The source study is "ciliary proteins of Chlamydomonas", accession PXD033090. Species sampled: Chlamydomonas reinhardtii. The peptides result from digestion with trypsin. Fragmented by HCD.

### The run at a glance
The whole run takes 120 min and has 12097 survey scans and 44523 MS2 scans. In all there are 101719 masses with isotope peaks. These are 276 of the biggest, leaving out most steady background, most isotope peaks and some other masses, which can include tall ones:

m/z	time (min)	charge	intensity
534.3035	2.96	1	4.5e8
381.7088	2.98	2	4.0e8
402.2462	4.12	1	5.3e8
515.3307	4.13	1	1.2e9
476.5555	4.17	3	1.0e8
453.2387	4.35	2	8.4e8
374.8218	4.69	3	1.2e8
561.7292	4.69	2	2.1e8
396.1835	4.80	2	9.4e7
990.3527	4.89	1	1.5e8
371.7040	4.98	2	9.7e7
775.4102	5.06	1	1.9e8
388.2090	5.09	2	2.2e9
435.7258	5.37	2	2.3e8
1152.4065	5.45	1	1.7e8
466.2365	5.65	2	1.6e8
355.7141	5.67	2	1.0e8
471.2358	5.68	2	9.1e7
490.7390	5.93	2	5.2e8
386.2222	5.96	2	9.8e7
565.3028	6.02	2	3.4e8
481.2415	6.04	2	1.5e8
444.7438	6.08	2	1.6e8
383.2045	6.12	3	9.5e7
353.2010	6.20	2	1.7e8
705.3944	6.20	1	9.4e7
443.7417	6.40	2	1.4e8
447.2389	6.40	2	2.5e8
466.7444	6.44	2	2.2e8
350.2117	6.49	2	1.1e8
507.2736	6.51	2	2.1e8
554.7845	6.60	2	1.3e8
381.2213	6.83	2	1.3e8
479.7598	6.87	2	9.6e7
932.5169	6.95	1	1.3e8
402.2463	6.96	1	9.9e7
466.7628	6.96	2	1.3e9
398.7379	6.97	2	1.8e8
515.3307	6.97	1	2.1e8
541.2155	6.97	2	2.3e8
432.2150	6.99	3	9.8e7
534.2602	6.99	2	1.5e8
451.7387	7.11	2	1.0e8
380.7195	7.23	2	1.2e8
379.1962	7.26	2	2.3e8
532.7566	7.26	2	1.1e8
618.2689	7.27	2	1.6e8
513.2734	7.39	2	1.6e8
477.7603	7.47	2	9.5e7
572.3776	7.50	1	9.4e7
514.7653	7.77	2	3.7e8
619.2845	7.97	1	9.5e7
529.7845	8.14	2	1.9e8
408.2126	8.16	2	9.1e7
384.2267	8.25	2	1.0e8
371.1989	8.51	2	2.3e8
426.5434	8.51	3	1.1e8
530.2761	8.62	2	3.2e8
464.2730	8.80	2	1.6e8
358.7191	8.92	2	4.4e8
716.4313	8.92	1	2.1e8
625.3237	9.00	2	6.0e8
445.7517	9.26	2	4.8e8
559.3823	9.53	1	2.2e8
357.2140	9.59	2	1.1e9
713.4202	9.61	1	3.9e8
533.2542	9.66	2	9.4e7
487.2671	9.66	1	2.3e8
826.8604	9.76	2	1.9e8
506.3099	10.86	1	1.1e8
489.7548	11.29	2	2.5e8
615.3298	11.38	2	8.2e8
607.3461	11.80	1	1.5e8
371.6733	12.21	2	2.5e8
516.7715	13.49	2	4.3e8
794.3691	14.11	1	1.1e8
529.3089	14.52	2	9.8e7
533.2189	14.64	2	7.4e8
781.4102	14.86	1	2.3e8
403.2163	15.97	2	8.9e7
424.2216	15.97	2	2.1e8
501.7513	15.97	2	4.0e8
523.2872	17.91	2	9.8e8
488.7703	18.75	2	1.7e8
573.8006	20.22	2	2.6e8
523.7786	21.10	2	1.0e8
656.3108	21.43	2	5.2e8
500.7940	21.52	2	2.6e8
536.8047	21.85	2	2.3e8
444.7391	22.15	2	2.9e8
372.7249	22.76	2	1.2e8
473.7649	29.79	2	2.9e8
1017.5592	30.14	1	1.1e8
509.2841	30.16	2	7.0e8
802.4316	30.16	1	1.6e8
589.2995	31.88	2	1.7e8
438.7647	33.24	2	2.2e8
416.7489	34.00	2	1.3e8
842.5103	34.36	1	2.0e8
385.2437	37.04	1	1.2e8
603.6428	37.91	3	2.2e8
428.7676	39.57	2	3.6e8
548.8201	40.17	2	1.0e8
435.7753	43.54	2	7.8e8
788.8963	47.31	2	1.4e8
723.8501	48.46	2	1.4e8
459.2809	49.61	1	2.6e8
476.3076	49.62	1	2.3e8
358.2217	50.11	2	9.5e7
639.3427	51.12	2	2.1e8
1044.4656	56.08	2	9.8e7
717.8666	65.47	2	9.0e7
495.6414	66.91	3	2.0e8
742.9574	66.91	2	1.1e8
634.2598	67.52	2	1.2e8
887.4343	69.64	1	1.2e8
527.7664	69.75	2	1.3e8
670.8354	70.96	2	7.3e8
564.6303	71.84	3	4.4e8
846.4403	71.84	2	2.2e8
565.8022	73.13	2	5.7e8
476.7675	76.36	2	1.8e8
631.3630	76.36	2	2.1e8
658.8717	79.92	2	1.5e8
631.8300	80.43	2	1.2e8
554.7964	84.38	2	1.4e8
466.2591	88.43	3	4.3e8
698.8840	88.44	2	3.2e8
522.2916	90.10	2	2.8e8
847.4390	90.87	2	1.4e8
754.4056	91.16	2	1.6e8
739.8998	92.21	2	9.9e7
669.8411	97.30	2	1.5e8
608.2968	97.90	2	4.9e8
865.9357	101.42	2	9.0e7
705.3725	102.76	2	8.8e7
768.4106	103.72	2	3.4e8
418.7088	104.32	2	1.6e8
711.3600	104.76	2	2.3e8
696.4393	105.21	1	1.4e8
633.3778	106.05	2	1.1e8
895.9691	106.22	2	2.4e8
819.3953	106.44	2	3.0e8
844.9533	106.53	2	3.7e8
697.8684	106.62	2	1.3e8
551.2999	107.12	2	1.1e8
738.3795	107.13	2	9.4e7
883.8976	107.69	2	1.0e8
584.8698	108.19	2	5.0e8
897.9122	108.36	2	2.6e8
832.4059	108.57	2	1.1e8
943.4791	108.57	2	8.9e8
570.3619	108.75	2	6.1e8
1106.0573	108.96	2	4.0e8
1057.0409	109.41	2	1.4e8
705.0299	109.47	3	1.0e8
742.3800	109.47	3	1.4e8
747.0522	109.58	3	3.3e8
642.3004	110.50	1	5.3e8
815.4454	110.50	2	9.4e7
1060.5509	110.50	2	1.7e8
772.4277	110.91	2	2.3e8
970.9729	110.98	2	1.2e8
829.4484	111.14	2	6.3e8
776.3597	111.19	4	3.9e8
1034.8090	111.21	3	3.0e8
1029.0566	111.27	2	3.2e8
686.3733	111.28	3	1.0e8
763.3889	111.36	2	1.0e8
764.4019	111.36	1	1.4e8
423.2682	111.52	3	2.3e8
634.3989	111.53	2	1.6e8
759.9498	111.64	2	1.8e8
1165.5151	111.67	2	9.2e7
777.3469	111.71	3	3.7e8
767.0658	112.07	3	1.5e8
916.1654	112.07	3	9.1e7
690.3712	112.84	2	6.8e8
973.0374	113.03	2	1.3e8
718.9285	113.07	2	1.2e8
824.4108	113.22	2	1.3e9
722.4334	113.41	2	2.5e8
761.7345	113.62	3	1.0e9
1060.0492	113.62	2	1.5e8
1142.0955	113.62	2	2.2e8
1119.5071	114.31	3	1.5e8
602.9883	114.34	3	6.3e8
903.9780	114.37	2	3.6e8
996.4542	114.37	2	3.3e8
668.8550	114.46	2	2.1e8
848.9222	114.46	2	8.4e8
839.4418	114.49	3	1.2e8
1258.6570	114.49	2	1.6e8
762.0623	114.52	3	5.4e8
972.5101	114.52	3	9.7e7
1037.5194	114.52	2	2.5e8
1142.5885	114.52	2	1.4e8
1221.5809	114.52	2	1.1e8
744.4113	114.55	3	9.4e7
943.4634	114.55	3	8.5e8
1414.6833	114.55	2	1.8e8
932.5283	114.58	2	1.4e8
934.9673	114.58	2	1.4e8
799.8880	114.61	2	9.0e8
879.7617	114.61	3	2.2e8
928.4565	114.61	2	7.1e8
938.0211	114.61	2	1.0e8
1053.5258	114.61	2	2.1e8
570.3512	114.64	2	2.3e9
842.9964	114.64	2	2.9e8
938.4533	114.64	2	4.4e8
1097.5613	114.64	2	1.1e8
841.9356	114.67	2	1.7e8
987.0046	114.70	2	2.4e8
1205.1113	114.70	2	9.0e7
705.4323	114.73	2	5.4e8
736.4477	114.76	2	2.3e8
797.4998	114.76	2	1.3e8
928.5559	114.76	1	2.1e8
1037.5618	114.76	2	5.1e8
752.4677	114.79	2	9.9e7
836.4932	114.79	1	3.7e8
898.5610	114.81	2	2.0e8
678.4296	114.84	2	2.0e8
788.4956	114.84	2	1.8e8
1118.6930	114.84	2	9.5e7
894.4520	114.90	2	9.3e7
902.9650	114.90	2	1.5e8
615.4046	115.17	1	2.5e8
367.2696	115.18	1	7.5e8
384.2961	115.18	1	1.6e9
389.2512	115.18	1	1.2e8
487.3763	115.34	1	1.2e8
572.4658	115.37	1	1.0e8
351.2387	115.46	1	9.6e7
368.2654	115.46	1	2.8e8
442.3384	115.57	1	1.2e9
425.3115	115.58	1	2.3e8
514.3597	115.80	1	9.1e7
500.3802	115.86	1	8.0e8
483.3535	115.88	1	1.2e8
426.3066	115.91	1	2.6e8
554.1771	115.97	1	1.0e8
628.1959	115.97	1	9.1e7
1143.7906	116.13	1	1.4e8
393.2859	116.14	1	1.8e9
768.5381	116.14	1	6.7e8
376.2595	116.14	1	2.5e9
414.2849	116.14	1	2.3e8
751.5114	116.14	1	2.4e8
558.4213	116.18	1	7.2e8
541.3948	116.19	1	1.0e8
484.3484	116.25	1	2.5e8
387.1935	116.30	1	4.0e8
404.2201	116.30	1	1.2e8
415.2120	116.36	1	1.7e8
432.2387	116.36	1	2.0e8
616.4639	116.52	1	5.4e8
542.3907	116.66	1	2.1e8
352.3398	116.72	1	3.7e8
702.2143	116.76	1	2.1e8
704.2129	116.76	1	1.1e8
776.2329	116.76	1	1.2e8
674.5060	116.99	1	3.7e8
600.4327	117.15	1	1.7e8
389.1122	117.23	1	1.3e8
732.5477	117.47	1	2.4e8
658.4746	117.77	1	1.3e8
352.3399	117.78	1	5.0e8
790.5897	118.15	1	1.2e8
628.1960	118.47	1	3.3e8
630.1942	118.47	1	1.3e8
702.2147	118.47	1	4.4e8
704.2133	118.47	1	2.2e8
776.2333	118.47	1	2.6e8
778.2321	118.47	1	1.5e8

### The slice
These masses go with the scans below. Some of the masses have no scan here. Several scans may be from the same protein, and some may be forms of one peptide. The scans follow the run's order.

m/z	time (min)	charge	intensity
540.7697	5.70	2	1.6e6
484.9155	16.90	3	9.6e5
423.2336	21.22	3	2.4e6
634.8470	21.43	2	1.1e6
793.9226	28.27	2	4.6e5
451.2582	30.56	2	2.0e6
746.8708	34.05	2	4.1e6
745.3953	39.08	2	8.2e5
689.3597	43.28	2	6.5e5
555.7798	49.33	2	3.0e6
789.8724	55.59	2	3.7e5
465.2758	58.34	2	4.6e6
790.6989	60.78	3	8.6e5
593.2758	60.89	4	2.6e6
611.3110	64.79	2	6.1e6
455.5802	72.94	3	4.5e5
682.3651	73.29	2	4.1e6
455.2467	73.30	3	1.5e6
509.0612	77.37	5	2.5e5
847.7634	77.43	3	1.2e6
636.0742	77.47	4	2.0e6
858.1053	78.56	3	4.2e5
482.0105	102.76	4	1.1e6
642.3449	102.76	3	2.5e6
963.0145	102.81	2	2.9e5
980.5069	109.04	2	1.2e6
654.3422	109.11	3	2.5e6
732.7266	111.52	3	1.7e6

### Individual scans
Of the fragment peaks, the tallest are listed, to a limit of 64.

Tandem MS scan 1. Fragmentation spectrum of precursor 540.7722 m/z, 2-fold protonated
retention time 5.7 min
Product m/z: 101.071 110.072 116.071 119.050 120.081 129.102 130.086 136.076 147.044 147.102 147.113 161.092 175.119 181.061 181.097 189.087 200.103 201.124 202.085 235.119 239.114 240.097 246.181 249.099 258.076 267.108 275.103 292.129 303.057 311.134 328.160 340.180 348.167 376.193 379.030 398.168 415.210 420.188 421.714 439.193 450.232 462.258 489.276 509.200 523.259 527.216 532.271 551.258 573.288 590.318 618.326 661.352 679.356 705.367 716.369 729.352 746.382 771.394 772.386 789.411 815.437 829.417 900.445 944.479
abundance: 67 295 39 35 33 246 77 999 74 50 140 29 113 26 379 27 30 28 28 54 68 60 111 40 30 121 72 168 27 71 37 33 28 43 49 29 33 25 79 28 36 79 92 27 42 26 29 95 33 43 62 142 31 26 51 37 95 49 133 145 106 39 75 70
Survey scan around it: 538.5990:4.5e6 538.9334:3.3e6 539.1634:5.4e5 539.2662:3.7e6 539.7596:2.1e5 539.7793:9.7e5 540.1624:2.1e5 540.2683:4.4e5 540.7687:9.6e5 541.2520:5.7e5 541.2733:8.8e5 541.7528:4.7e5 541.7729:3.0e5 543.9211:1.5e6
What each peak is: 147.113 [y1 +K] | 246.181 [y2 +V] | 462.258 [y4 +SE] | 590.318 [y5 +Q] | 661.352 [y6 +A] | 789.411 [y7 +Q] | 292.129 [b2 +YQ] | 420.188 [b3 +Q] | 129.102 [y1-H2O] | 130.086 [y1-NH3] | 573.288 [y5-NH3] | 771.394 [y7-H2O] | 772.386 [y7-NH3] | 900.445 [y8-NH3] | 450.232 [y8-H2O^2+] | 275.103 [b2-NH3] | 200.103 [QA internal] | 328.160 [QQA internal] | 101.071 [imm. Q] | 136.076 [imm. Y]
First choice: YQQAQSEVK - 99%
Likely co-fragmented peptide: STM(+15.99)QELNSR, charge 2, m/z 541.25; its peaks: 175.119 [y1] | 189.087 [b2] | 376.193 [y3] | 489.276 [y4] | 618.326 [y5] | 746.382 [y6]

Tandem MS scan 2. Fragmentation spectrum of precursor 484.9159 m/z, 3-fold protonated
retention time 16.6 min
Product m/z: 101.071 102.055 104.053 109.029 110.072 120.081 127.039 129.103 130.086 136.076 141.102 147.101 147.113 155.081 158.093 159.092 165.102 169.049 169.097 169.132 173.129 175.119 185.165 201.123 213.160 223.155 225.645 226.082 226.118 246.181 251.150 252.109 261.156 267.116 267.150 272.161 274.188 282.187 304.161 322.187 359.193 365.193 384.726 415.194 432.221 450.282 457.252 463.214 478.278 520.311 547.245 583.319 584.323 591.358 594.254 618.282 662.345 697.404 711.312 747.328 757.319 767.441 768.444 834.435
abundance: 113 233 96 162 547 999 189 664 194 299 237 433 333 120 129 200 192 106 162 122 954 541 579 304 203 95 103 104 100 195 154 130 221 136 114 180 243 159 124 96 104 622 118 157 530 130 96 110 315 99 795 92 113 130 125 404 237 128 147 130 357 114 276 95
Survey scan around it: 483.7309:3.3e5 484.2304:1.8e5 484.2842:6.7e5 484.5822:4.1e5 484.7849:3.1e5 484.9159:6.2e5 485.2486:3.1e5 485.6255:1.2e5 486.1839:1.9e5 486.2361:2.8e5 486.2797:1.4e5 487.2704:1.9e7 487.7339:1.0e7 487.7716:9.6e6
What each peak is: 175.119 [y1 +R] | 304.161 [y2 +E] | 432.221 [y3 +Q] | 547.245 [y4 +D] | 618.282 [y5 +A] | 747.328 [y6 +E] | 365.193 [b3 +LNH] | 478.278 [b4 +I] | 591.358 [b5 +I] | 834.435 [b7 +NE] | 158.093 [y1-NH3] | 415.194 [y3-NH3] | 450.282 [a4] | 101.071 [imm. Q] | 102.055 [imm. E] | 110.072 [imm. H]
First choice: LNHIINEADQER selected as M+1 - 99%

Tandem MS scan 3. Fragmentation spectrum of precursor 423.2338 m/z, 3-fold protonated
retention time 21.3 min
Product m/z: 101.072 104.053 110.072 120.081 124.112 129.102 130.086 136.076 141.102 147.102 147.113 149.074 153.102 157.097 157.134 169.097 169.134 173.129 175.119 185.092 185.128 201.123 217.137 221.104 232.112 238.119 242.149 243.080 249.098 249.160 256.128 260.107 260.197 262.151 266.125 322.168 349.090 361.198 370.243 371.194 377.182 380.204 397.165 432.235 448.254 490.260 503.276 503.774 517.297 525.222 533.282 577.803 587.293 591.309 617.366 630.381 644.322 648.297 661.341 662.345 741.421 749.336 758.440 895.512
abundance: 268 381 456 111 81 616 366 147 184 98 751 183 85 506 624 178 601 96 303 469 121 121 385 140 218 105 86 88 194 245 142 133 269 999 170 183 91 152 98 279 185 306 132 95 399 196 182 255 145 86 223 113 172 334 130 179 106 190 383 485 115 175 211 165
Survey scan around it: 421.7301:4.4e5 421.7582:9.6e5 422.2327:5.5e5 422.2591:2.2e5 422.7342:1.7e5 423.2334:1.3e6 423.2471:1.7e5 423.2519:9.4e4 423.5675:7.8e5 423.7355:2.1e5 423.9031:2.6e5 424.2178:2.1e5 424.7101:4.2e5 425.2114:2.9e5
What each peak is: 147.113 [y1 +K] | 260.197 [y2 +L] | 517.297 [y4 +EQ] | 630.381 [y5 +I] | 758.440 [y6 +Q] | 448.254 [y7^2+ +H] | 577.803 [y9^2+ +MQ] | 129.102 [y1-H2O] | 130.086 [y1-NH3] | 370.243 [y3-H2O] | 741.421 [y6-NH3] | 503.276 [y8-H2O^2+] | 503.774 [y8-NH3^2+] | 217.137 [a2] | 371.194 [QIE internal] | 397.165 [MQH internal] | 525.222 [MQHQ internal] | 101.072 [imm. Q] | 104.053 [imm. M] | 110.072 [imm. H]
First choice: IMQHQIEQLK - 99%

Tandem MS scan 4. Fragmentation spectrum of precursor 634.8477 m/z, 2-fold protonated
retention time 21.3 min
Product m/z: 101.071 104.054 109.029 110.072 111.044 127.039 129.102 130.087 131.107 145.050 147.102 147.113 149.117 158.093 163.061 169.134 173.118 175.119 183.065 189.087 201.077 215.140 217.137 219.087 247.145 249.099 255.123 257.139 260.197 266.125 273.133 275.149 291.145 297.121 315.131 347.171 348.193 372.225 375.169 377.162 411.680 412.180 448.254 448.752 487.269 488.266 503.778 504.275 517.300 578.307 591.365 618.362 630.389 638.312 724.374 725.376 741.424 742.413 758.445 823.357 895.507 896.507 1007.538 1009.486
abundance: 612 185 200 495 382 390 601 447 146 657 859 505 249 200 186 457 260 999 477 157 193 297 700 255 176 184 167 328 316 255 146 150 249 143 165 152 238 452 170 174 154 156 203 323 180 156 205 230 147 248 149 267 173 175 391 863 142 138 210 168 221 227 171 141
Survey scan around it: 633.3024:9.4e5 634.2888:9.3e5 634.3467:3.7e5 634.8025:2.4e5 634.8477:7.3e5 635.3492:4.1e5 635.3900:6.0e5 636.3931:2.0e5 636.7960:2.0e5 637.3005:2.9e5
What each peak is: 147.113 [y1 +K] | 260.197 [y2 +L] | 517.300 [y4 +EQ] | 630.389 [y5 +I] | 758.445 [y6 +Q] | 895.507 [y7 +H] | 448.254 [y7^2+] | 638.312 [b5] | 129.102 [y1-H2O] | 130.087 [y1-NH3] | 741.424 [y6-NH3] | 503.778 [y8-NH3^2+] | 217.137 [a2] | 101.071 [imm. Q] | 104.054 [imm. M] | 110.072 [imm. H] | 448.752 [y7^2+ isotope] | 504.275 [y8-NH3^2+ isotope] | 896.507 [y7 isotope]
First choice: IMQHQIEQLK selected as M+1 - 99%

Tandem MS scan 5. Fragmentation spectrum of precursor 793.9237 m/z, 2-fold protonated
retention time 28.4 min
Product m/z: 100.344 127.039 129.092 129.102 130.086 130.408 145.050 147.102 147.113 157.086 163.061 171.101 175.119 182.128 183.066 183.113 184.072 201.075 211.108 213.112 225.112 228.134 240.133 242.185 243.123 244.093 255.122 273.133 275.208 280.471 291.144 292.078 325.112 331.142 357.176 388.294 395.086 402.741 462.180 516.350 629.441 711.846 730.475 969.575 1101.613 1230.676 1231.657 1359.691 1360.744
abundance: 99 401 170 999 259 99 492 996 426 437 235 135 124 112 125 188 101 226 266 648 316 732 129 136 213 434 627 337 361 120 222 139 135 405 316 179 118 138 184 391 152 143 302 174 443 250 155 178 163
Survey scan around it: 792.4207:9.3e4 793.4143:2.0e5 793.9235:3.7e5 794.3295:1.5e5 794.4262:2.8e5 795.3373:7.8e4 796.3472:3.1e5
What each peak is: 147.113 [y1 +K] | 275.208 [y2 +K] | 388.294 [y3 +L] | 516.350 [y5 +GA] | 629.441 [y6 +I] | 730.475 [y7 +T] | 1101.613 [y10 +DQQ] | 1230.676 [y11 +E] | 1359.691 [y12 +E] | 228.134 [b2 +LN] | 357.176 [b3 +E] | 129.102 [y1-H2O] | 130.086 [y1-NH3] | 969.575 [y9-NH3] | 211.108 [b2-NH3]
First choice: LNEEDQQTIGALKK - 99%

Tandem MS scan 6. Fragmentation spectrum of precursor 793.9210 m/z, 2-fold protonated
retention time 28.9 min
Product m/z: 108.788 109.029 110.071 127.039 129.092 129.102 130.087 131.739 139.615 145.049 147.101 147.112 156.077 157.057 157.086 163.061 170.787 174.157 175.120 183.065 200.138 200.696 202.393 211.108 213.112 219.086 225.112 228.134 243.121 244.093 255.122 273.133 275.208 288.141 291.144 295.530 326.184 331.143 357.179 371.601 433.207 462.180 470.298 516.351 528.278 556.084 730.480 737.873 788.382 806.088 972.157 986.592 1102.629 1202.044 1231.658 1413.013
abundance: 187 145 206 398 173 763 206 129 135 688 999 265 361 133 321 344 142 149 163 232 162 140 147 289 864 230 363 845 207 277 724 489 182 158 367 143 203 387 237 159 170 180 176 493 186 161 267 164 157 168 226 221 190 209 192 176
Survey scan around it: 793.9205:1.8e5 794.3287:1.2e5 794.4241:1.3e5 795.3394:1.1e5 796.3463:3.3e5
Same precursor as scan 5. The peaks in common include that scan's b2, b3, y1, y2, y5 and y7.
What each peak is: 147.112 [y1 +K] | 275.208 [y2 +K] | 516.351 [y5 +GAL] | 730.480 [y7 +TI] | 986.592 [y9 +QQ] | 228.134 [b2 +LN] | 357.179 [b3 +E] | 129.102 [y1-H2O] | 130.087 [y1-NH3] | 211.108 [b2-NH3] | 200.138 [a2]
First choice: LNEEDQQTIGALKK - 99%

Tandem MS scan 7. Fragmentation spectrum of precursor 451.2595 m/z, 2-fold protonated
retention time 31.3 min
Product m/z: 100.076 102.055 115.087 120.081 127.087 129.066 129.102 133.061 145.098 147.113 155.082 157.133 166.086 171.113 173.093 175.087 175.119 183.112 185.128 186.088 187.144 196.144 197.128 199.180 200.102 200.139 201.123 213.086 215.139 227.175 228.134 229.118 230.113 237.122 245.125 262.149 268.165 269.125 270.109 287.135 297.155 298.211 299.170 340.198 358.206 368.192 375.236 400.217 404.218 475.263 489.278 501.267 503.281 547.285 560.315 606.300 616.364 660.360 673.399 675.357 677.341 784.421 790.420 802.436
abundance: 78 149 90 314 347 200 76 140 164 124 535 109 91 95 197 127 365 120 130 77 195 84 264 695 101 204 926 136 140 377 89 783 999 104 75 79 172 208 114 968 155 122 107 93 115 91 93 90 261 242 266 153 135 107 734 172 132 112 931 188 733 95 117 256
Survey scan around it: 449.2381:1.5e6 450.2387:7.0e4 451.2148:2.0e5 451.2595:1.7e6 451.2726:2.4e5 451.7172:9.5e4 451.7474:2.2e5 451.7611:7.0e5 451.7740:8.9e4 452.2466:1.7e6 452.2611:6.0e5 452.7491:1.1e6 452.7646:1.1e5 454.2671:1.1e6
What each peak is: 175.119 [y1 +R] | 262.149 [y2 +S] | 375.236 [y3 +L] | 489.278 [y4 +N] | 560.315 [y5 +A] | 673.399 [y6 +I] | 802.436 [y7 +E] | 229.118 [b2 +VE] | 245.125 [y2-NH3] | 358.206 [y3-NH3] | 201.123 [a2] | 299.170 [IAN internal] | 102.055 [imm. E]
First choice: VEIANLSR - 99%

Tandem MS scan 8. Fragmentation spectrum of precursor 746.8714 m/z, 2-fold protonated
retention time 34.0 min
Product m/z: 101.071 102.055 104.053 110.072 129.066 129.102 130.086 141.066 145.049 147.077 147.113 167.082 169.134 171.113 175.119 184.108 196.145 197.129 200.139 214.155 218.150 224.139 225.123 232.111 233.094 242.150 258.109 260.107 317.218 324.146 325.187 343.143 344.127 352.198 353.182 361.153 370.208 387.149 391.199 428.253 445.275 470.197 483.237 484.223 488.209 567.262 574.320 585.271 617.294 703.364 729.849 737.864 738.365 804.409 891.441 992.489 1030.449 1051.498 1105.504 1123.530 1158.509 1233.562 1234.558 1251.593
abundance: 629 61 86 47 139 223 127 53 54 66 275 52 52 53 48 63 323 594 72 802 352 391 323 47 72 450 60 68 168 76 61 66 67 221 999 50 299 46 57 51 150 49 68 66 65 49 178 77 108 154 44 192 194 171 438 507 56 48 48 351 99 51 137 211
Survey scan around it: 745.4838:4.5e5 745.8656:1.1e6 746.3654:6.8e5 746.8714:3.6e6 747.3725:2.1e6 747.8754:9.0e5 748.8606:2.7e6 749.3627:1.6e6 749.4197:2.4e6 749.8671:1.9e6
What each peak is: 147.113 [y1 +K] | 218.150 [y2 +A] | 317.218 [y3 +V] | 445.275 [y4 +Q] | 574.320 [y5 +E] | 703.364 [y6 +E] | 804.409 [y7 +T] | 891.441 [y8 +S] | 992.489 [y9 +T] | 1123.530 [y10 +M] | 1251.593 [y11 +Q] | 242.150 [b2 +QL] | 370.208 [b3 +Q] | 129.102 [y1-H2O] | 130.086 [y1-NH3] | 200.139 [y2-H2O] | 428.253 [y4-NH3] | 1234.558 [y11-NH3] | 617.294 [y11-H2O^2+] | 224.139 [b2-H2O] | 225.123 [b2-NH3] | 352.198 [b3-H2O] | 353.182 [b3-NH3] | 483.237 [b4-H2O] | 484.223 [b4-NH3] | 585.271 [b5-NH3] | 1030.449 [b9-H2O] | 1158.509 [b10-H2O] | 101.071 [a1] | 214.155 [a2] | 737.864 [p-H2O^2+] | 171.113 [VA internal] | 232.111 [QM-CO internal] | 233.094 [MT internal] | 258.109 [EQ internal] | 260.107 [QM internal] | 343.143 [QMT-H2O internal] | 361.153 [QMT internal] | 387.149 [EEQ internal] | 102.055 [imm. E] | 104.053 [imm. M] | 738.365 [p-H2O^2+ isotope]
First choice: QLQMTSTEEQVAK - 99%

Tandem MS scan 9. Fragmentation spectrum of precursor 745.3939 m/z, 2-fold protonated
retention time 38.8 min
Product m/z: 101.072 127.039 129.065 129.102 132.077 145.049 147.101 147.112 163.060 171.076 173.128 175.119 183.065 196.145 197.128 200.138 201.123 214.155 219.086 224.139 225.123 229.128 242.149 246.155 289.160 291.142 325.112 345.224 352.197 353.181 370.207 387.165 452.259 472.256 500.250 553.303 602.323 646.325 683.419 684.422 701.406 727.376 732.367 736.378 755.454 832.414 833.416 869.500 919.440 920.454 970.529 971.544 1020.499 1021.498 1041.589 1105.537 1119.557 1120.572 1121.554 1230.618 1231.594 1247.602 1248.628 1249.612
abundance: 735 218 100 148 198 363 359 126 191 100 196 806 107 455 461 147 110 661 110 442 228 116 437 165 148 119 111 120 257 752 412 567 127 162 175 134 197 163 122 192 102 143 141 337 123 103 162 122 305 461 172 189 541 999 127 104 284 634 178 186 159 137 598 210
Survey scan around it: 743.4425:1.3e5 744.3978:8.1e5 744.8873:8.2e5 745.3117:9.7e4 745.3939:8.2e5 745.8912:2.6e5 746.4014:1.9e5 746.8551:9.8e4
What each peak is: 175.119 [y1 +R] | 246.155 [y2 +A] | 345.224 [y3 +V] | 602.323 [y5 +EQ] | 832.414 [y7 +TE] | 919.440 [y8 +S] | 1020.499 [y9 +T] | 1119.557 [y10 +V] | 1247.602 [y11 +Q] | 242.149 [b2 +QL] | 370.207 [b3 +Q] | 229.128 [y2-NH3] | 224.139 [b2-H2O] | 225.123 [b2-NH3] | 352.197 [b3-H2O] | 353.181 [b3-NH3] | 553.303 [b5-NH3] | 101.072 [a1] | 214.155 [a2] | 736.378 [p-NH3^2+] | 173.128 [VT-CO internal] | 201.123 [VT internal] | 833.416 [y7 isotope] | 1021.498 [y9 isotope]
First choice: QLQVTSTEEQVAR selected as M+1 - 90%

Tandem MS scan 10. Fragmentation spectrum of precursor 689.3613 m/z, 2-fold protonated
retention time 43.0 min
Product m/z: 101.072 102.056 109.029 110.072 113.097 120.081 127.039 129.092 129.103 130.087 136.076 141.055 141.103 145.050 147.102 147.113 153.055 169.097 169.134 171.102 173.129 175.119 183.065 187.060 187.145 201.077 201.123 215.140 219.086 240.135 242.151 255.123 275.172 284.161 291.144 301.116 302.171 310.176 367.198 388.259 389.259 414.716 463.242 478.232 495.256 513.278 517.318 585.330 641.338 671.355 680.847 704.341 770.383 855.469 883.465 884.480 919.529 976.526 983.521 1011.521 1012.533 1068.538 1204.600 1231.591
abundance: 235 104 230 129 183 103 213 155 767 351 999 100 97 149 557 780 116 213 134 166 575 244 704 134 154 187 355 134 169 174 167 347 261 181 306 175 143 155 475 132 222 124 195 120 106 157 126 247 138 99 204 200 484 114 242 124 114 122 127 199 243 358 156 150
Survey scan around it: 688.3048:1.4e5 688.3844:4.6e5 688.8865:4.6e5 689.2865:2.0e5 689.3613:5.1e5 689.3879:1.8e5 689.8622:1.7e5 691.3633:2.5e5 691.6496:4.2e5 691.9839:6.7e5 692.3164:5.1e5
What each peak is: 147.113 [y1 +K] | 310.176 [y2 +Y] | 367.198 [y3 +G] | 495.256 [y4 +Q] | 513.278 [b4] | 641.338 [b5 +Q] | 770.383 [b6 +E] | 883.465 [b7 +I] | 1011.521 [b8 +Q] | 1068.538 [b9 +G] | 1231.591 [b10 +Y] | 129.103 [y1-H2O] | 130.087 [y1-NH3] | 478.232 [y4-NH3] | 855.469 [a7] | 983.521 [a8] | 680.847 [p-NH3^2+] | 101.072 [imm. Q] | 102.056 [imm. E] | 136.076 [imm. Y]
First choice: RNLEQEIQGYK - 99%

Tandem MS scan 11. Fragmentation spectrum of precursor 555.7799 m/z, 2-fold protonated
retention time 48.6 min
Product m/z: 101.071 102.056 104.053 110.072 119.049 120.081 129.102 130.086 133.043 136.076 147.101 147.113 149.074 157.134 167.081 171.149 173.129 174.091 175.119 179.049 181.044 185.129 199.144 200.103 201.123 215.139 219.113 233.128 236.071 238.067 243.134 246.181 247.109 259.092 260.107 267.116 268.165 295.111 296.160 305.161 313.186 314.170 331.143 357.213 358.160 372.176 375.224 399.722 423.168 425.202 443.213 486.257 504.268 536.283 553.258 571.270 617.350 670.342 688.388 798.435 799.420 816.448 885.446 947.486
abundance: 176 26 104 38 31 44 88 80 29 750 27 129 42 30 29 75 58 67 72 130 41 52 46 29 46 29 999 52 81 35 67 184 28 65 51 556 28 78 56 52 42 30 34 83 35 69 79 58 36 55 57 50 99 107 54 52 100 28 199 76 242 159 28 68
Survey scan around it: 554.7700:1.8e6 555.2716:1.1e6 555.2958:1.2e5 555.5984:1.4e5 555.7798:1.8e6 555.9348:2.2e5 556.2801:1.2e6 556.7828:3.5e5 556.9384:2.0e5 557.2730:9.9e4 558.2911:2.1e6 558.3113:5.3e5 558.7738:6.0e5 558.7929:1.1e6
What each peak is: 147.113 [y1 +K] | 246.181 [y2 +V] | 375.224 [y3 +E] | 504.268 [y4 +E] | 617.350 [y5 +L] | 688.388 [y6 +A] | 816.448 [y7 +Q] | 947.486 [y8 +M] | 295.111 [b2 +YM] | 423.168 [b3 +Q] | 129.102 [y1-H2O] | 130.086 [y1-NH3] | 357.213 [y3-H2O] | 486.257 [y4-H2O] | 798.435 [y7-H2O] | 799.420 [y7-NH3] | 399.722 [y7-H2O^2+] | 267.116 [a2] | 157.134 [AL-CO internal] | 185.129 [AL internal] | 200.103 [QA internal] | 215.139 [LE-CO internal] | 243.134 [LE internal] | 259.092 [EE internal] | 260.107 [MQ internal] | 296.160 [ALE-H2O internal] | 313.186 [QAL internal] | 314.170 [ALE internal] | 331.143 [MQA internal] | 358.160 [EEV internal] | 372.176 [LEE internal] | 443.213 [ALEE internal] | 101.071 [imm. Q] | 102.056 [imm. E] | 104.053 [imm. M] | 136.076 [imm. Y]
First choice: YMQALEEVK - 99%

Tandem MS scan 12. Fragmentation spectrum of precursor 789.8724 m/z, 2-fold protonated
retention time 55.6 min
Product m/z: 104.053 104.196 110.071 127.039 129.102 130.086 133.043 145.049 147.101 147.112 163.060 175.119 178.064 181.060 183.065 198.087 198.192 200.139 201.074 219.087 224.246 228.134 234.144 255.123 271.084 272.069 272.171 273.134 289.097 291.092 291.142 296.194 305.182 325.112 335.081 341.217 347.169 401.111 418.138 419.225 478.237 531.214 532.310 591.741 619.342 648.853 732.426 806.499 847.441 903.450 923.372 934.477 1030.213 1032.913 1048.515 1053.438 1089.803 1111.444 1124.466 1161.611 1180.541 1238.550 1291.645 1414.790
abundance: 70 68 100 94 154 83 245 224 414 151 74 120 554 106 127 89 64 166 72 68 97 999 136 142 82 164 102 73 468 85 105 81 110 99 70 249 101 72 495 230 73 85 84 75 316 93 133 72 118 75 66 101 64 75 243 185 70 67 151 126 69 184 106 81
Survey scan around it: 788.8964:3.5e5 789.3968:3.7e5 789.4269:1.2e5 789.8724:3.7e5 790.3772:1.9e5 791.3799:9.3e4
What each peak is: 147.112 [y1 +K] | 234.144 [y2 +S] | 305.182 [y3 +A] | 419.225 [y4 +N] | 532.310 [y5 +L] | 619.342 [y6 +S] | 732.426 [y7 +I] | 847.441 [y8 +D] | 934.477 [y9 +S] | 1048.515 [y10 +N] | 1161.611 [y11 +L] | 289.097 [b2 +C(+57.02)Q] | 418.138 [b3 +E] | 531.214 [b4 +L] | 129.102 [y1-H2O] | 130.086 [y1-NH3] | 271.084 [b2-H2O] | 272.069 [b2-NH3] | 401.111 [b3-NH3] | 133.043 [a1]
First choice: C(+57.02)QELNSDISLNASK - 90%

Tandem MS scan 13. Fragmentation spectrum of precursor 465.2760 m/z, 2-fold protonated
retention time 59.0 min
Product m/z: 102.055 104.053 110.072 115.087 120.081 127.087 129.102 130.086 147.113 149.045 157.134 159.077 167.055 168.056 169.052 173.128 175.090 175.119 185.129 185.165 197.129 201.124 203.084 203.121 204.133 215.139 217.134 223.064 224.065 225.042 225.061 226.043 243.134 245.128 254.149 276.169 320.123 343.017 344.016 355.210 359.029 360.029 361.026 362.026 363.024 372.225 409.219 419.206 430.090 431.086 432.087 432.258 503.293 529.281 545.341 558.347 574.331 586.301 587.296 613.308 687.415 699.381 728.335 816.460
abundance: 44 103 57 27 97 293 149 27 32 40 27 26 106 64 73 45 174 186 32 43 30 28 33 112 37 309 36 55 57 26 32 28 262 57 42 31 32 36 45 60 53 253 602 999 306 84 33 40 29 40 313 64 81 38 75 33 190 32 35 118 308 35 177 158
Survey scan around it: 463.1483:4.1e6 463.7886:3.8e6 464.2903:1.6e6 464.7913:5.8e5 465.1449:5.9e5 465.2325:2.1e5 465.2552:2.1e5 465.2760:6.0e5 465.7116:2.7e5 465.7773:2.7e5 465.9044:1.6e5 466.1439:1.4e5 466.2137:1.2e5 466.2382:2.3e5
What each peak is: 175.119 [y1 +R] | 276.169 [y2 +T] | 503.293 [y4 +NL] | 574.331 [y5 +A] | 687.415 [y6 +I] | 816.460 [y7 +E] | 243.134 [b2 +IE] | 372.225 [y3-NH3] | 215.139 [a2] | 102.055 [imm. E]
First choice: IEIANLTR - 95%

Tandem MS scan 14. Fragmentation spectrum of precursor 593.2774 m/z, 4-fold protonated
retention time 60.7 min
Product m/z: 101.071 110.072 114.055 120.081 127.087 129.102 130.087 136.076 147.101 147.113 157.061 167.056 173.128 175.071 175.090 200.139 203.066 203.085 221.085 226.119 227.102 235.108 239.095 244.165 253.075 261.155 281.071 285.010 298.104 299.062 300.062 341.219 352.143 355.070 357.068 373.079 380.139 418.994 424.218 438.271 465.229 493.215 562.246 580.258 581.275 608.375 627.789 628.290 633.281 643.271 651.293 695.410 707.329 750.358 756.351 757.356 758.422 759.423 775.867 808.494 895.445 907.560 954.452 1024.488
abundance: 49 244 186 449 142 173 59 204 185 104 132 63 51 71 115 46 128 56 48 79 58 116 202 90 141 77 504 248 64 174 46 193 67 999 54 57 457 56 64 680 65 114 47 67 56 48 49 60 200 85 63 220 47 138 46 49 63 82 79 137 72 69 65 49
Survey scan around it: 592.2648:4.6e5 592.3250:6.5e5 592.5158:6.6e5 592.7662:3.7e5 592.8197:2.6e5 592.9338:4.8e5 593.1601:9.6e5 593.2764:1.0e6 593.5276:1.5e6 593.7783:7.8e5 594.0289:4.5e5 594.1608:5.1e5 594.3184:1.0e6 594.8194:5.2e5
What each peak is: 147.113 [y1 +K] | 261.155 [y2 +N] | 424.218 [y3 +Y] | 895.445 [y7] | 1024.488 [y8 +E] | 581.275 [y9^2+ +H] | 954.452 [y17^2+] | 114.055 [b1 +(+42.01)-A] | 129.102 [y1-H2O] | 130.087 [y1-NH3] | 298.104 [b3-H2O] | 101.071 [imm. Q] | 110.072 [imm. H] | 120.081 [imm. F] | 136.076 [imm. Y]
First choice: (+42.01)-ASDFSTGLHGGHHETLEQYNK - 90%

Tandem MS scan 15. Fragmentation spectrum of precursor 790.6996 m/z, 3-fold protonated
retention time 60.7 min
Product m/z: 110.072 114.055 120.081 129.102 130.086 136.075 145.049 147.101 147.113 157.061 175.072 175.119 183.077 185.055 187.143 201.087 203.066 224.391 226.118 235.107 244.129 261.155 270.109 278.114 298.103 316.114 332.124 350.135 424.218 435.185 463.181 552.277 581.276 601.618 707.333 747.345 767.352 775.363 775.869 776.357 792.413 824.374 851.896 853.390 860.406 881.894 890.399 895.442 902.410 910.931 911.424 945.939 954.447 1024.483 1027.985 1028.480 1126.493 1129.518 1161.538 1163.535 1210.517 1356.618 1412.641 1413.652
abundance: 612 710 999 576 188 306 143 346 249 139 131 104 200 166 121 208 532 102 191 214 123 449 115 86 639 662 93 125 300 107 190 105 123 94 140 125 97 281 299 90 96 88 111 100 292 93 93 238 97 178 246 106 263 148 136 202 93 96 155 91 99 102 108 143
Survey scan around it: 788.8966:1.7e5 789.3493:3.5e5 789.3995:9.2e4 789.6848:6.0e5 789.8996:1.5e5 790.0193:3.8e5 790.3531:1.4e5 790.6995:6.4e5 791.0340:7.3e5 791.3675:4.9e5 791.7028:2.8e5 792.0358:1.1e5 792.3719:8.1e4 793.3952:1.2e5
Same neutral mass as scan 14, in a different charge state and at about the same time. The peaks in common include scan 14's b1, y1, y2, y3, y7, y8, y9^2+ and y17^2+.
What each peak is: 147.113 [y1 +K] | 261.155 [y2 +N] | 424.218 [y3 +Y] | 552.277 [y4 +Q] | 895.442 [y7 +TLE] | 1024.483 [y8 +E] | 1161.538 [y9 +H] | 581.276 [y9^2+] | 1412.641 [y12 +GGH] | 775.363 [y13^2+ +H] | 860.406 [y15^2+ +GL] | 910.931 [y16^2+ +T] | 954.447 [y17^2+ +S] | 1027.985 [y18^2+ +F] | 114.055 [b1 +(+42.01)-A] | 201.087 [b2 +S] | 316.114 [b3 +D] | 463.181 [b4 +F] | 129.102 [y1-H2O] | 130.086 [y1-NH3] | 244.129 [y2-NH3] | 851.896 [y15-NH3^2+] | 902.410 [y16-NH3^2+] | 945.939 [y17-NH3^2+] | 183.077 [b2-H2O] | 298.103 [b3-H2O] | 435.185 [a4] | 175.072 [SD-CO internal] | 185.055 [SD-H2O internal] | 203.066 [SD internal] | 235.107 [FS internal] | 278.114 [YN internal] | 332.124 [SDF-H2O internal] | 350.135 [SDF internal] | 110.072 [imm. H] | 120.081 [imm. F] | 136.075 [imm. Y] | 775.869 [y13^2+ isotope] | 1028.480 [y18^2+ isotope] | 1413.652 [y12 isotope]
First choice: (+42.01)-ASDFSTGLHGGHHETLEQYNK - 99%

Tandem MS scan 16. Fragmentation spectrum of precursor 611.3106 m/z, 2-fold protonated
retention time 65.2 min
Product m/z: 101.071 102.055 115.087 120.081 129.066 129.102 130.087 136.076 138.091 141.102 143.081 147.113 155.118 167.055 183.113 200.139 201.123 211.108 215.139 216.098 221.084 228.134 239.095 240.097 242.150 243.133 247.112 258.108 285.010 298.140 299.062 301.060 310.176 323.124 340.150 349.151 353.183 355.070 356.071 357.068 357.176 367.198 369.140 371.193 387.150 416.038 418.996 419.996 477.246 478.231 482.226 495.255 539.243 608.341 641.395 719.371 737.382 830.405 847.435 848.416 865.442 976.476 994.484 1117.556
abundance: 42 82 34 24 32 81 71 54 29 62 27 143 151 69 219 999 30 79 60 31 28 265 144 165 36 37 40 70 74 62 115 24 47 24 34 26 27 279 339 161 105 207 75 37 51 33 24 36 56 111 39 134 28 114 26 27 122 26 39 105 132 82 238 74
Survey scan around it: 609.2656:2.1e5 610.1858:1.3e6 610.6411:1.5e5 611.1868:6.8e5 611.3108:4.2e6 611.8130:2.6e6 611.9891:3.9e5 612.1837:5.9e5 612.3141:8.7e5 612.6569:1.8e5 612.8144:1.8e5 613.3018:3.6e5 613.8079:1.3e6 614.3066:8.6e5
Relative to scan 10, the neutral mass is about 156.10 Da lighter. Recurring here: that scan's y1, y2, y3 and y4. Shifted by that mass: that scan's b4 to 357.176 (b3 here).
What each peak is: 147.113 [y1 +K] | 310.176 [y2 +Y] | 367.198 [y3 +G] | 495.255 [y4 +Q] | 608.341 [y5 +I] | 737.382 [y6 +E] | 865.442 [y7 +Q] | 994.484 [y8 +E] | 228.134 [b2 +NL] | 357.176 [b3 +E] | 129.102 [y1-H2O] | 130.087 [y1-NH3] | 477.246 [y4-H2O] | 478.231 [y4-NH3] | 719.371 [y6-H2O] | 847.435 [y7-H2O] | 848.416 [y7-NH3] | 976.476 [y8-H2O] | 211.108 [b2-NH3] | 340.150 [b3-NH3] | 200.139 [a2] | 215.139 [LE-CO internal] | 240.097 [EQ-H2O internal] | 242.150 [IQ internal] | 243.133 [LE internal] | 258.108 [EQ internal] | 349.151 [QGY internal] | 353.183 [LEQ-H2O internal] | 369.140 [EQE-H2O internal] | 371.193 [LEQ internal] | 387.150 [EQE internal] | 101.071 [imm. Q] | 102.055 [imm. E] | 136.076 [imm. Y]
First choice: NLEQEIQGYK - 99%

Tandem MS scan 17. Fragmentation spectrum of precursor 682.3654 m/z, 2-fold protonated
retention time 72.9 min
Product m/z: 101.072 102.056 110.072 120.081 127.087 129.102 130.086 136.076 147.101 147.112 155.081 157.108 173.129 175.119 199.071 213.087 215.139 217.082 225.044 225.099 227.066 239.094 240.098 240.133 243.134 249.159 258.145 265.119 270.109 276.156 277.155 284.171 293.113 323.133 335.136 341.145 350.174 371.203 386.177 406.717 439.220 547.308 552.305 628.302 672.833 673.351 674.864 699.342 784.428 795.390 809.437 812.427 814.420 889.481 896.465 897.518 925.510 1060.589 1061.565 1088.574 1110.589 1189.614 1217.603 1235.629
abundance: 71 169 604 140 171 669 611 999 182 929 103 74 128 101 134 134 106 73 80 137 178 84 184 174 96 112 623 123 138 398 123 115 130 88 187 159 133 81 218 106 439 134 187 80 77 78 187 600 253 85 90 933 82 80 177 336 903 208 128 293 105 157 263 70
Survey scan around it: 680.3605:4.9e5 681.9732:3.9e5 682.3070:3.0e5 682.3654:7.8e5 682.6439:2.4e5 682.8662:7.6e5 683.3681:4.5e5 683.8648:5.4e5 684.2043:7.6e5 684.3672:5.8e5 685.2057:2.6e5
What each peak is: 147.112 [y1 +K] | 276.156 [y2 +E] | 439.220 [y3 +Y] | 552.305 [y4 +L] | 386.177 [b3 +RND] | 628.302 [b5 +EL] | 699.342 [b6 +A] | 350.174 [b6^2+] | 812.427 [b7 +L] | 406.717 [b7^2+] | 925.510 [b8 +L] | 1088.574 [b9 +Y] | 1217.603 [b10 +E] | 129.102 [y1-H2O] | 130.086 [y1-NH3] | 258.145 [y2-H2O] | 1189.614 [y10-H2O] | 795.390 [b7-NH3] | 784.428 [a7] | 897.518 [a8] | 673.351 [p-H2O^2+] | 215.139 [EL-CO internal] | 243.134 [EL internal] | 249.159 [LY-CO internal] | 265.119 [YE-CO internal] | 277.155 [LY internal] | 293.113 [YE internal] | 102.056 [imm. E] | 136.076 [imm. Y]
First choice: RNDELALLYEK - 99%

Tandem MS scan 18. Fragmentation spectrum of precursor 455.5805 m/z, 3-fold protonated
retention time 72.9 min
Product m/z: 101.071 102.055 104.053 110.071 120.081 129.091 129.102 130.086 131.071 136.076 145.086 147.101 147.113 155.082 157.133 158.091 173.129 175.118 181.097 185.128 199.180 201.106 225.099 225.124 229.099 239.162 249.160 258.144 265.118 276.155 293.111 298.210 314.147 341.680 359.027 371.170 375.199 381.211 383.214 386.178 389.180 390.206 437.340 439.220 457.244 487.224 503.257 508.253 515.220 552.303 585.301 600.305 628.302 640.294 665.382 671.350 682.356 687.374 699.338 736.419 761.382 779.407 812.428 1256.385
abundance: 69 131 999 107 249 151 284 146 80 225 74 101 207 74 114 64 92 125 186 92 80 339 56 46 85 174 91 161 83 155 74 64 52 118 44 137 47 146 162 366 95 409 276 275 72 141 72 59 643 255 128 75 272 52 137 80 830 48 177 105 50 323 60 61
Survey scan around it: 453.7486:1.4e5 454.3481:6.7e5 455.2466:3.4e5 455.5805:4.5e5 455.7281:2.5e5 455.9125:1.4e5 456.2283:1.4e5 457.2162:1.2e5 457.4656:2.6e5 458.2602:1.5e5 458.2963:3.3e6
What each peak is: 147.113 [y1 +K] | 276.155 [y2 +E] | 439.220 [y3 +Y] | 552.303 [y4 +L] | 665.382 [y5 +L] | 736.419 [y6 +A] | 386.178 [b3 +RND] | 515.220 [b4 +E] | 628.302 [b5 +L] | 699.338 [b6 +A] | 812.428 [b7 +L] | 129.102 [y1-H2O] | 130.086 [y1-NH3] | 258.144 [y2-H2O] | 600.305 [b10-H2O^2+] | 487.224 [a4] | 671.350 [a6] | 298.210 [LAL internal] | 102.055 [imm. E] | 136.076 [imm. Y]
First choice: RNDELALLYEK selected as M+1 - 99%

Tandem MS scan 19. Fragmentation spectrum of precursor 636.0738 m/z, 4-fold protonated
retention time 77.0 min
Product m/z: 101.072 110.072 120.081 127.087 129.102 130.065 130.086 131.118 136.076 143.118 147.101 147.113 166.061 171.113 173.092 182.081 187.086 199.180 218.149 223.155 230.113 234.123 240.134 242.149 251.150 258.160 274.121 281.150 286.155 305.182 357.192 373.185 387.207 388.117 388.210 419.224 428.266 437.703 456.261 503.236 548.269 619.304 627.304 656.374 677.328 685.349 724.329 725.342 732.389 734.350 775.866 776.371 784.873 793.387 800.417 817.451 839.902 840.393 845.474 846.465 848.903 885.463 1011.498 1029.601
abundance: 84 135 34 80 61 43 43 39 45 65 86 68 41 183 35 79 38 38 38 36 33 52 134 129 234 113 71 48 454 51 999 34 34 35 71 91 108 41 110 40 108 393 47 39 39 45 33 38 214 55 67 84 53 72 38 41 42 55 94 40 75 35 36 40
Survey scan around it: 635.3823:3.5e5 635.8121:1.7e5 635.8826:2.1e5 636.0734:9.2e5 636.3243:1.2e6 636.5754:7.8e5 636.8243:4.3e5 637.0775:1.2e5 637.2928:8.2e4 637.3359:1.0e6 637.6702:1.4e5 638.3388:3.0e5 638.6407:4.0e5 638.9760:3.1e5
What each peak is: 147.113 [y1 +K] | 218.149 [y2 +A] | 305.182 [y3 +S] | 419.224 [y4 +N] | 548.269 [y5 +E] | 619.304 [y6 +A] | 732.389 [y7 +L] | 845.474 [y8 +L] | 251.150 [b2 +LH] | 388.210 [b3 +H] | 503.236 [b4 +D] | 373.185 [b6^2+ +LE] | 437.703 [b7^2+ +E] | 677.328 [b11^2+] | 734.350 [b12^2+ +N] | 784.873 [b13^2+ +T] | 848.903 [b14^2+ +Q] | 129.102 [y1-H2O] | 130.086 [y1-NH3] | 725.342 [b12-H2O^2+] | 775.866 [b13-H2O^2+] | 839.902 [b14-H2O^2+] | 840.393 [b14-NH3^2+] | 223.155 [a2] | 101.072 [imm. Q] | 110.072 [imm. H] | 776.371 [b13-H2O^2+ isotope]
First choice: LHHDLEEQIHTNTQLLAENSAK - 99%

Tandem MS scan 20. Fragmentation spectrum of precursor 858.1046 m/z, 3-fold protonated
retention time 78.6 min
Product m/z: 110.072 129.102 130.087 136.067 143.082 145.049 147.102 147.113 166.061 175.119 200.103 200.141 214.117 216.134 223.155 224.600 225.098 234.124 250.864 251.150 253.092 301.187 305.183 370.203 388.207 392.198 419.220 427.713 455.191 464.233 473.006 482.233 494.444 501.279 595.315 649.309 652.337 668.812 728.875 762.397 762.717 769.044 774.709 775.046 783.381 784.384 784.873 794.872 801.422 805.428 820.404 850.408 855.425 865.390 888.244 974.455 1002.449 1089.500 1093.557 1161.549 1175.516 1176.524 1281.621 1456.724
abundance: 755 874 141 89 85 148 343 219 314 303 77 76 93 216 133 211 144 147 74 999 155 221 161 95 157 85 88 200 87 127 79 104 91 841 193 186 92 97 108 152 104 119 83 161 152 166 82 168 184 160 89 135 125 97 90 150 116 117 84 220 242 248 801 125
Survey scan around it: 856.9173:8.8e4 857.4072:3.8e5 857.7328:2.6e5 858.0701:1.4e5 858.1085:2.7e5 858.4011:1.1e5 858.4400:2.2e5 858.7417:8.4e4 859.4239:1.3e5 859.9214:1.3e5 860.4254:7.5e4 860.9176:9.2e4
What each peak is: 147.113 [y1 +K] | 305.183 [y3 +SA] | 419.220 [y4 +N] | 649.309 [y6 +TE] | 762.397 [y7 +L] | 1456.724 [y13] | 728.875 [y13^2+] | 251.150 [b2 +LH] | 388.207 [b3 +H] | 1002.449 [b8] | 784.873 [b13^2+] | 129.102 [y1-H2O] | 130.087 [y1-NH3] | 370.203 [b3-H2O] | 668.812 [b11-NH3^2+] | 223.155 [a2] | 110.072 [imm. H]
First choice: LHHDLEEQIHTNTQLLTENSAK selected as M+1 - 90%

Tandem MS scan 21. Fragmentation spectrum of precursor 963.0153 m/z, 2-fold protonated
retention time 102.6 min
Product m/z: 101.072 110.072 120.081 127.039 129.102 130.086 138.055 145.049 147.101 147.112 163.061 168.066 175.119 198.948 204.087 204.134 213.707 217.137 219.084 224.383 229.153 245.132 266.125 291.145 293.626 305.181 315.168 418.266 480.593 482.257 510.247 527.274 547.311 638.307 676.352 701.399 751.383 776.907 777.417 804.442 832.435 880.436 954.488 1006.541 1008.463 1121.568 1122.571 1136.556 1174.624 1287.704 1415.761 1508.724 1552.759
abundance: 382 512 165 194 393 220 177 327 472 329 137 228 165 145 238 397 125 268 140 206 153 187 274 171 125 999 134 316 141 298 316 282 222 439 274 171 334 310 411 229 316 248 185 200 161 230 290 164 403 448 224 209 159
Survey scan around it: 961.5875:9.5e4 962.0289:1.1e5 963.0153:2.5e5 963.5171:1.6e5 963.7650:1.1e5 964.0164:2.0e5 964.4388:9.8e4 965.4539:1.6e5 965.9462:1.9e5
Relative to scan 3, the neutral mass is about 657.34 Da heavier. The peaks in common include scan 3's y1. Moved by the same mass, divided by the ion's charge: scan 3's y4 to 1174.624 (y10 here), y5 to 1287.704 (y11 here), y6 to 1415.761 (y12 here), y7^2+ to 776.907 (y13^2+ here).
What each peak is: 147.112 [y1 +K] | 204.134 [y2 +G] | 305.181 [y3 +T] | 418.266 [y4 +I] | 547.311 [y5 +E] | 676.352 [y6 +E] | 804.442 [y7 +K] | 1174.624 [y10 +EQL] | 1287.704 [y11 +I] | 1415.761 [y12 +Q] | 776.907 [y13^2+ +H] | 245.132 [b2 +IM] | 510.247 [b4 +QH] | 638.307 [b5 +Q] | 751.383 [b6 +I] | 880.436 [b7 +E] | 1121.568 [b9 +QL] | 129.102 [y1-H2O] | 130.086 [y1-NH3] | 832.435 [y14-NH3^2+] | 217.137 [a2] | 954.488 [p-NH3^2+] | 266.125 [QH internal] | 101.072 [imm. Q] | 110.072 [imm. H] | 1122.571 [b9 isotope]
First choice: IMQHQIEQLKEEITGK - 99%

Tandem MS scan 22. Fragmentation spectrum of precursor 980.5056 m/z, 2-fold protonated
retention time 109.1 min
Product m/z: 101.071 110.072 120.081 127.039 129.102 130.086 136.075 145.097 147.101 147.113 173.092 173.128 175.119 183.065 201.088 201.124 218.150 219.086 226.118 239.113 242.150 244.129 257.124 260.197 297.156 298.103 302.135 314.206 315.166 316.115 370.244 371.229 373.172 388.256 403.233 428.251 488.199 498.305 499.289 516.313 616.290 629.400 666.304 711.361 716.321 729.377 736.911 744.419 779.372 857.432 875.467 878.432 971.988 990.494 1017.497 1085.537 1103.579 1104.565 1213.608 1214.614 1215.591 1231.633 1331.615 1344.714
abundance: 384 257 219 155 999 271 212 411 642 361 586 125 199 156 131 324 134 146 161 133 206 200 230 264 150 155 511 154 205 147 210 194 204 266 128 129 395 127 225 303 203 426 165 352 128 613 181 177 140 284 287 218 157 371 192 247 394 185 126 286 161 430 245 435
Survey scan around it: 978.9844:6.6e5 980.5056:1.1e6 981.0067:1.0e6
What each peak is: 147.113 [y1 +K] | 260.197 [y2 +L] | 388.256 [y3 +Q] | 516.313 [y4 +Q] | 629.400 [y5 +I] | 744.419 [y6 +D] | 875.467 [y7 +M] | 990.494 [y8 +D] | 1103.579 [y9 +L] | 1231.633 [y10 +Q] | 1344.714 [y11 +L] | 736.911 [y12^2+ +K] | 173.092 [b2 +TA] | 302.135 [b3 +E] | 373.172 [b4 +A] | 488.199 [b5 +D] | 616.290 [b6 +K] | 729.377 [b7 +L] | 857.432 [b8 +Q] | 1085.537 [b10 +LD] | 1331.615 [b12 +MD] | 666.304 [b12^2+] | 129.102 [y1-H2O] | 130.086 [y1-NH3] | 370.244 [y3-H2O] | 371.229 [y3-NH3] | 498.305 [y4-H2O] | 499.289 [y4-NH3] | 1214.614 [y10-NH3] | 711.361 [b7-H2O] | 145.097 [a2] | 971.988 [p-NH3^2+] | 201.088 [AE internal] | 242.150 [LQ internal] | 244.129 [DK internal] | 257.124 [QQ internal] | 298.103 [EAD-H2O internal] | 315.166 [ADK internal] | 316.115 [EAD internal] | 428.251 [ADKL internal] | 101.071 [imm. Q]
First choice: TAEADKLQLDMDIQQLK - 99%

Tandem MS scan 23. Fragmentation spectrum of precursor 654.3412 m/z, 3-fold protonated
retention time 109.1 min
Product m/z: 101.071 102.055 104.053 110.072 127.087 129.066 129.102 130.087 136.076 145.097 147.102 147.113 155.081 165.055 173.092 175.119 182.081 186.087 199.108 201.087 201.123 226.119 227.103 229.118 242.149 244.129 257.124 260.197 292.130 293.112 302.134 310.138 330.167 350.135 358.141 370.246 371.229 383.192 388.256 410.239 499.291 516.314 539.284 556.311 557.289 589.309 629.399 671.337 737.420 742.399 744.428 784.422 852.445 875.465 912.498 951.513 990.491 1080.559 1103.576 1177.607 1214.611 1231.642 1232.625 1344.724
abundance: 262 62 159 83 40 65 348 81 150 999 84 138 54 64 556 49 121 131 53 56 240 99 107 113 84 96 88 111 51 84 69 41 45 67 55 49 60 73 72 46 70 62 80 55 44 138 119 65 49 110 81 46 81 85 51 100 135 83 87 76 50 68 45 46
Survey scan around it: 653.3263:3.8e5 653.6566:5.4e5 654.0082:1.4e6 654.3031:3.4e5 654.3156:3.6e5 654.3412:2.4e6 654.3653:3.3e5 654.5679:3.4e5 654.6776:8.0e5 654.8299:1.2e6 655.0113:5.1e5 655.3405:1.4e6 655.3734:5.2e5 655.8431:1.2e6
What each peak is: 147.113 [y1 +K] | 260.197 [y2 +L] | 388.256 [y3 +Q] | 516.314 [y4 +Q] | 629.399 [y5 +I] | 744.428 [y6 +D] | 875.465 [y7 +M] | 990.491 [y8 +D] | 1103.576 [y9 +L] | 1231.642 [y10 +Q] | 1344.724 [y11 +L] | 173.092 [b2 +TA] | 302.134 [b3 +E] | 129.102 [y1-H2O] | 130.087 [y1-NH3] | 370.246 [y3-H2O] | 371.229 [y3-NH3] | 499.291 [y4-NH3] | 1214.611 [y10-NH3] | 155.081 [b2-H2O] | 145.097 [a2] | 201.087 [AE internal] | 201.123 [LD-CO internal] | 229.118 [LD internal] | 242.149 [LQ internal] | 244.129 [DK internal] | 257.124 [QQ internal] | 101.071 [imm. Q] | 102.055 [imm. E] | 104.053 [imm. M]
First choice: TAEADKLQLDMDIQQLK selected as M+1 - 99%

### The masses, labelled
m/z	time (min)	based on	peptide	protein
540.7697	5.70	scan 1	YQQAQSEVK	CFAP58
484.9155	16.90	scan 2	LNHIINEADQER selected as M+1	CFAP58
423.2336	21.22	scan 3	IMQHQIEQLK	CFAP58
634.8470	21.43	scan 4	IMQHQIEQLK selected as M+1	CFAP58
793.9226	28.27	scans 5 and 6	LNEEDQQTIGALKK	a variant or close relative of CFAP58
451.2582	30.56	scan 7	VEIANLSR	CFAP58
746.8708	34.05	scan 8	QLQMTSTEEQVAK	a variant or close relative of CFAP58
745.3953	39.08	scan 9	QLQVTSTEEQVAR selected as M+1	CFAP58
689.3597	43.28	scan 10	RNLEQEIQGYK	CFAP58
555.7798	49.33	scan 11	YMQALEEVK	a variant or close relative of CFAP58
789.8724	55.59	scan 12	C(+57.02)QELNSDISLNASK	CFAP58
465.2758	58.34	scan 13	IEIANLTR	a variant or close relative of CFAP58
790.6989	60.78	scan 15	(+42.01)-ASDFSTGLHGGHHETLEQYNK	CFAP58
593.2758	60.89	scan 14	(+42.01)-ASDFSTGLHGGHHETLEQYNK	CFAP58
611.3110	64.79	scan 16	NLEQEIQGYK	CFAP58
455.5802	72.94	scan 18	RNDELALLYEK selected as M+1	a variant or close relative of CFAP58
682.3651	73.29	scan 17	RNDELALLYEK	a variant or close relative of CFAP58
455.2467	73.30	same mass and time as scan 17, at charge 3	RNDELALLYEK	a variant or close relative of CFAP58
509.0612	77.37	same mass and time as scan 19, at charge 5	LHHDLEEQIHTNTQLLAENSAK	a variant or close relative of CFAP58
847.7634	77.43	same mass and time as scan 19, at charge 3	LHHDLEEQIHTNTQLLAENSAK	a variant or close relative of CFAP58
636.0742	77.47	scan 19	LHHDLEEQIHTNTQLLAENSAK	a variant or close relative of CFAP58
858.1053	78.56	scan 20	LHHDLEEQIHTNTQLLTENSAK selected as M+1	CFAP58
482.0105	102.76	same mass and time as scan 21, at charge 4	IMQHQIEQLKEEITGK	CFAP58
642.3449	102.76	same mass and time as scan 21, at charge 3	IMQHQIEQLKEEITGK	CFAP58
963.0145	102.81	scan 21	IMQHQIEQLKEEITGK	CFAP58
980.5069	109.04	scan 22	TAEADKLQLDMDIQQLK	a variant or close relative of CFAP58
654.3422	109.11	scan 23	TAEADKLQLDMDIQQLK selected as M+1	a variant or close relative of CFAP58
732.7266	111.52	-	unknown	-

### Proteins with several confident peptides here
- Scans 1, 2, 3, 4, 5, 6, 7, 8, 9, 10, 11, 12, 13, 14, 15, 16, 17, 18, 19, 20, 21, 22 and 23: 18 peptides of Cilia- and flagella-associated protein 58 (CFAP58, A8HUA1) or of its close relatives.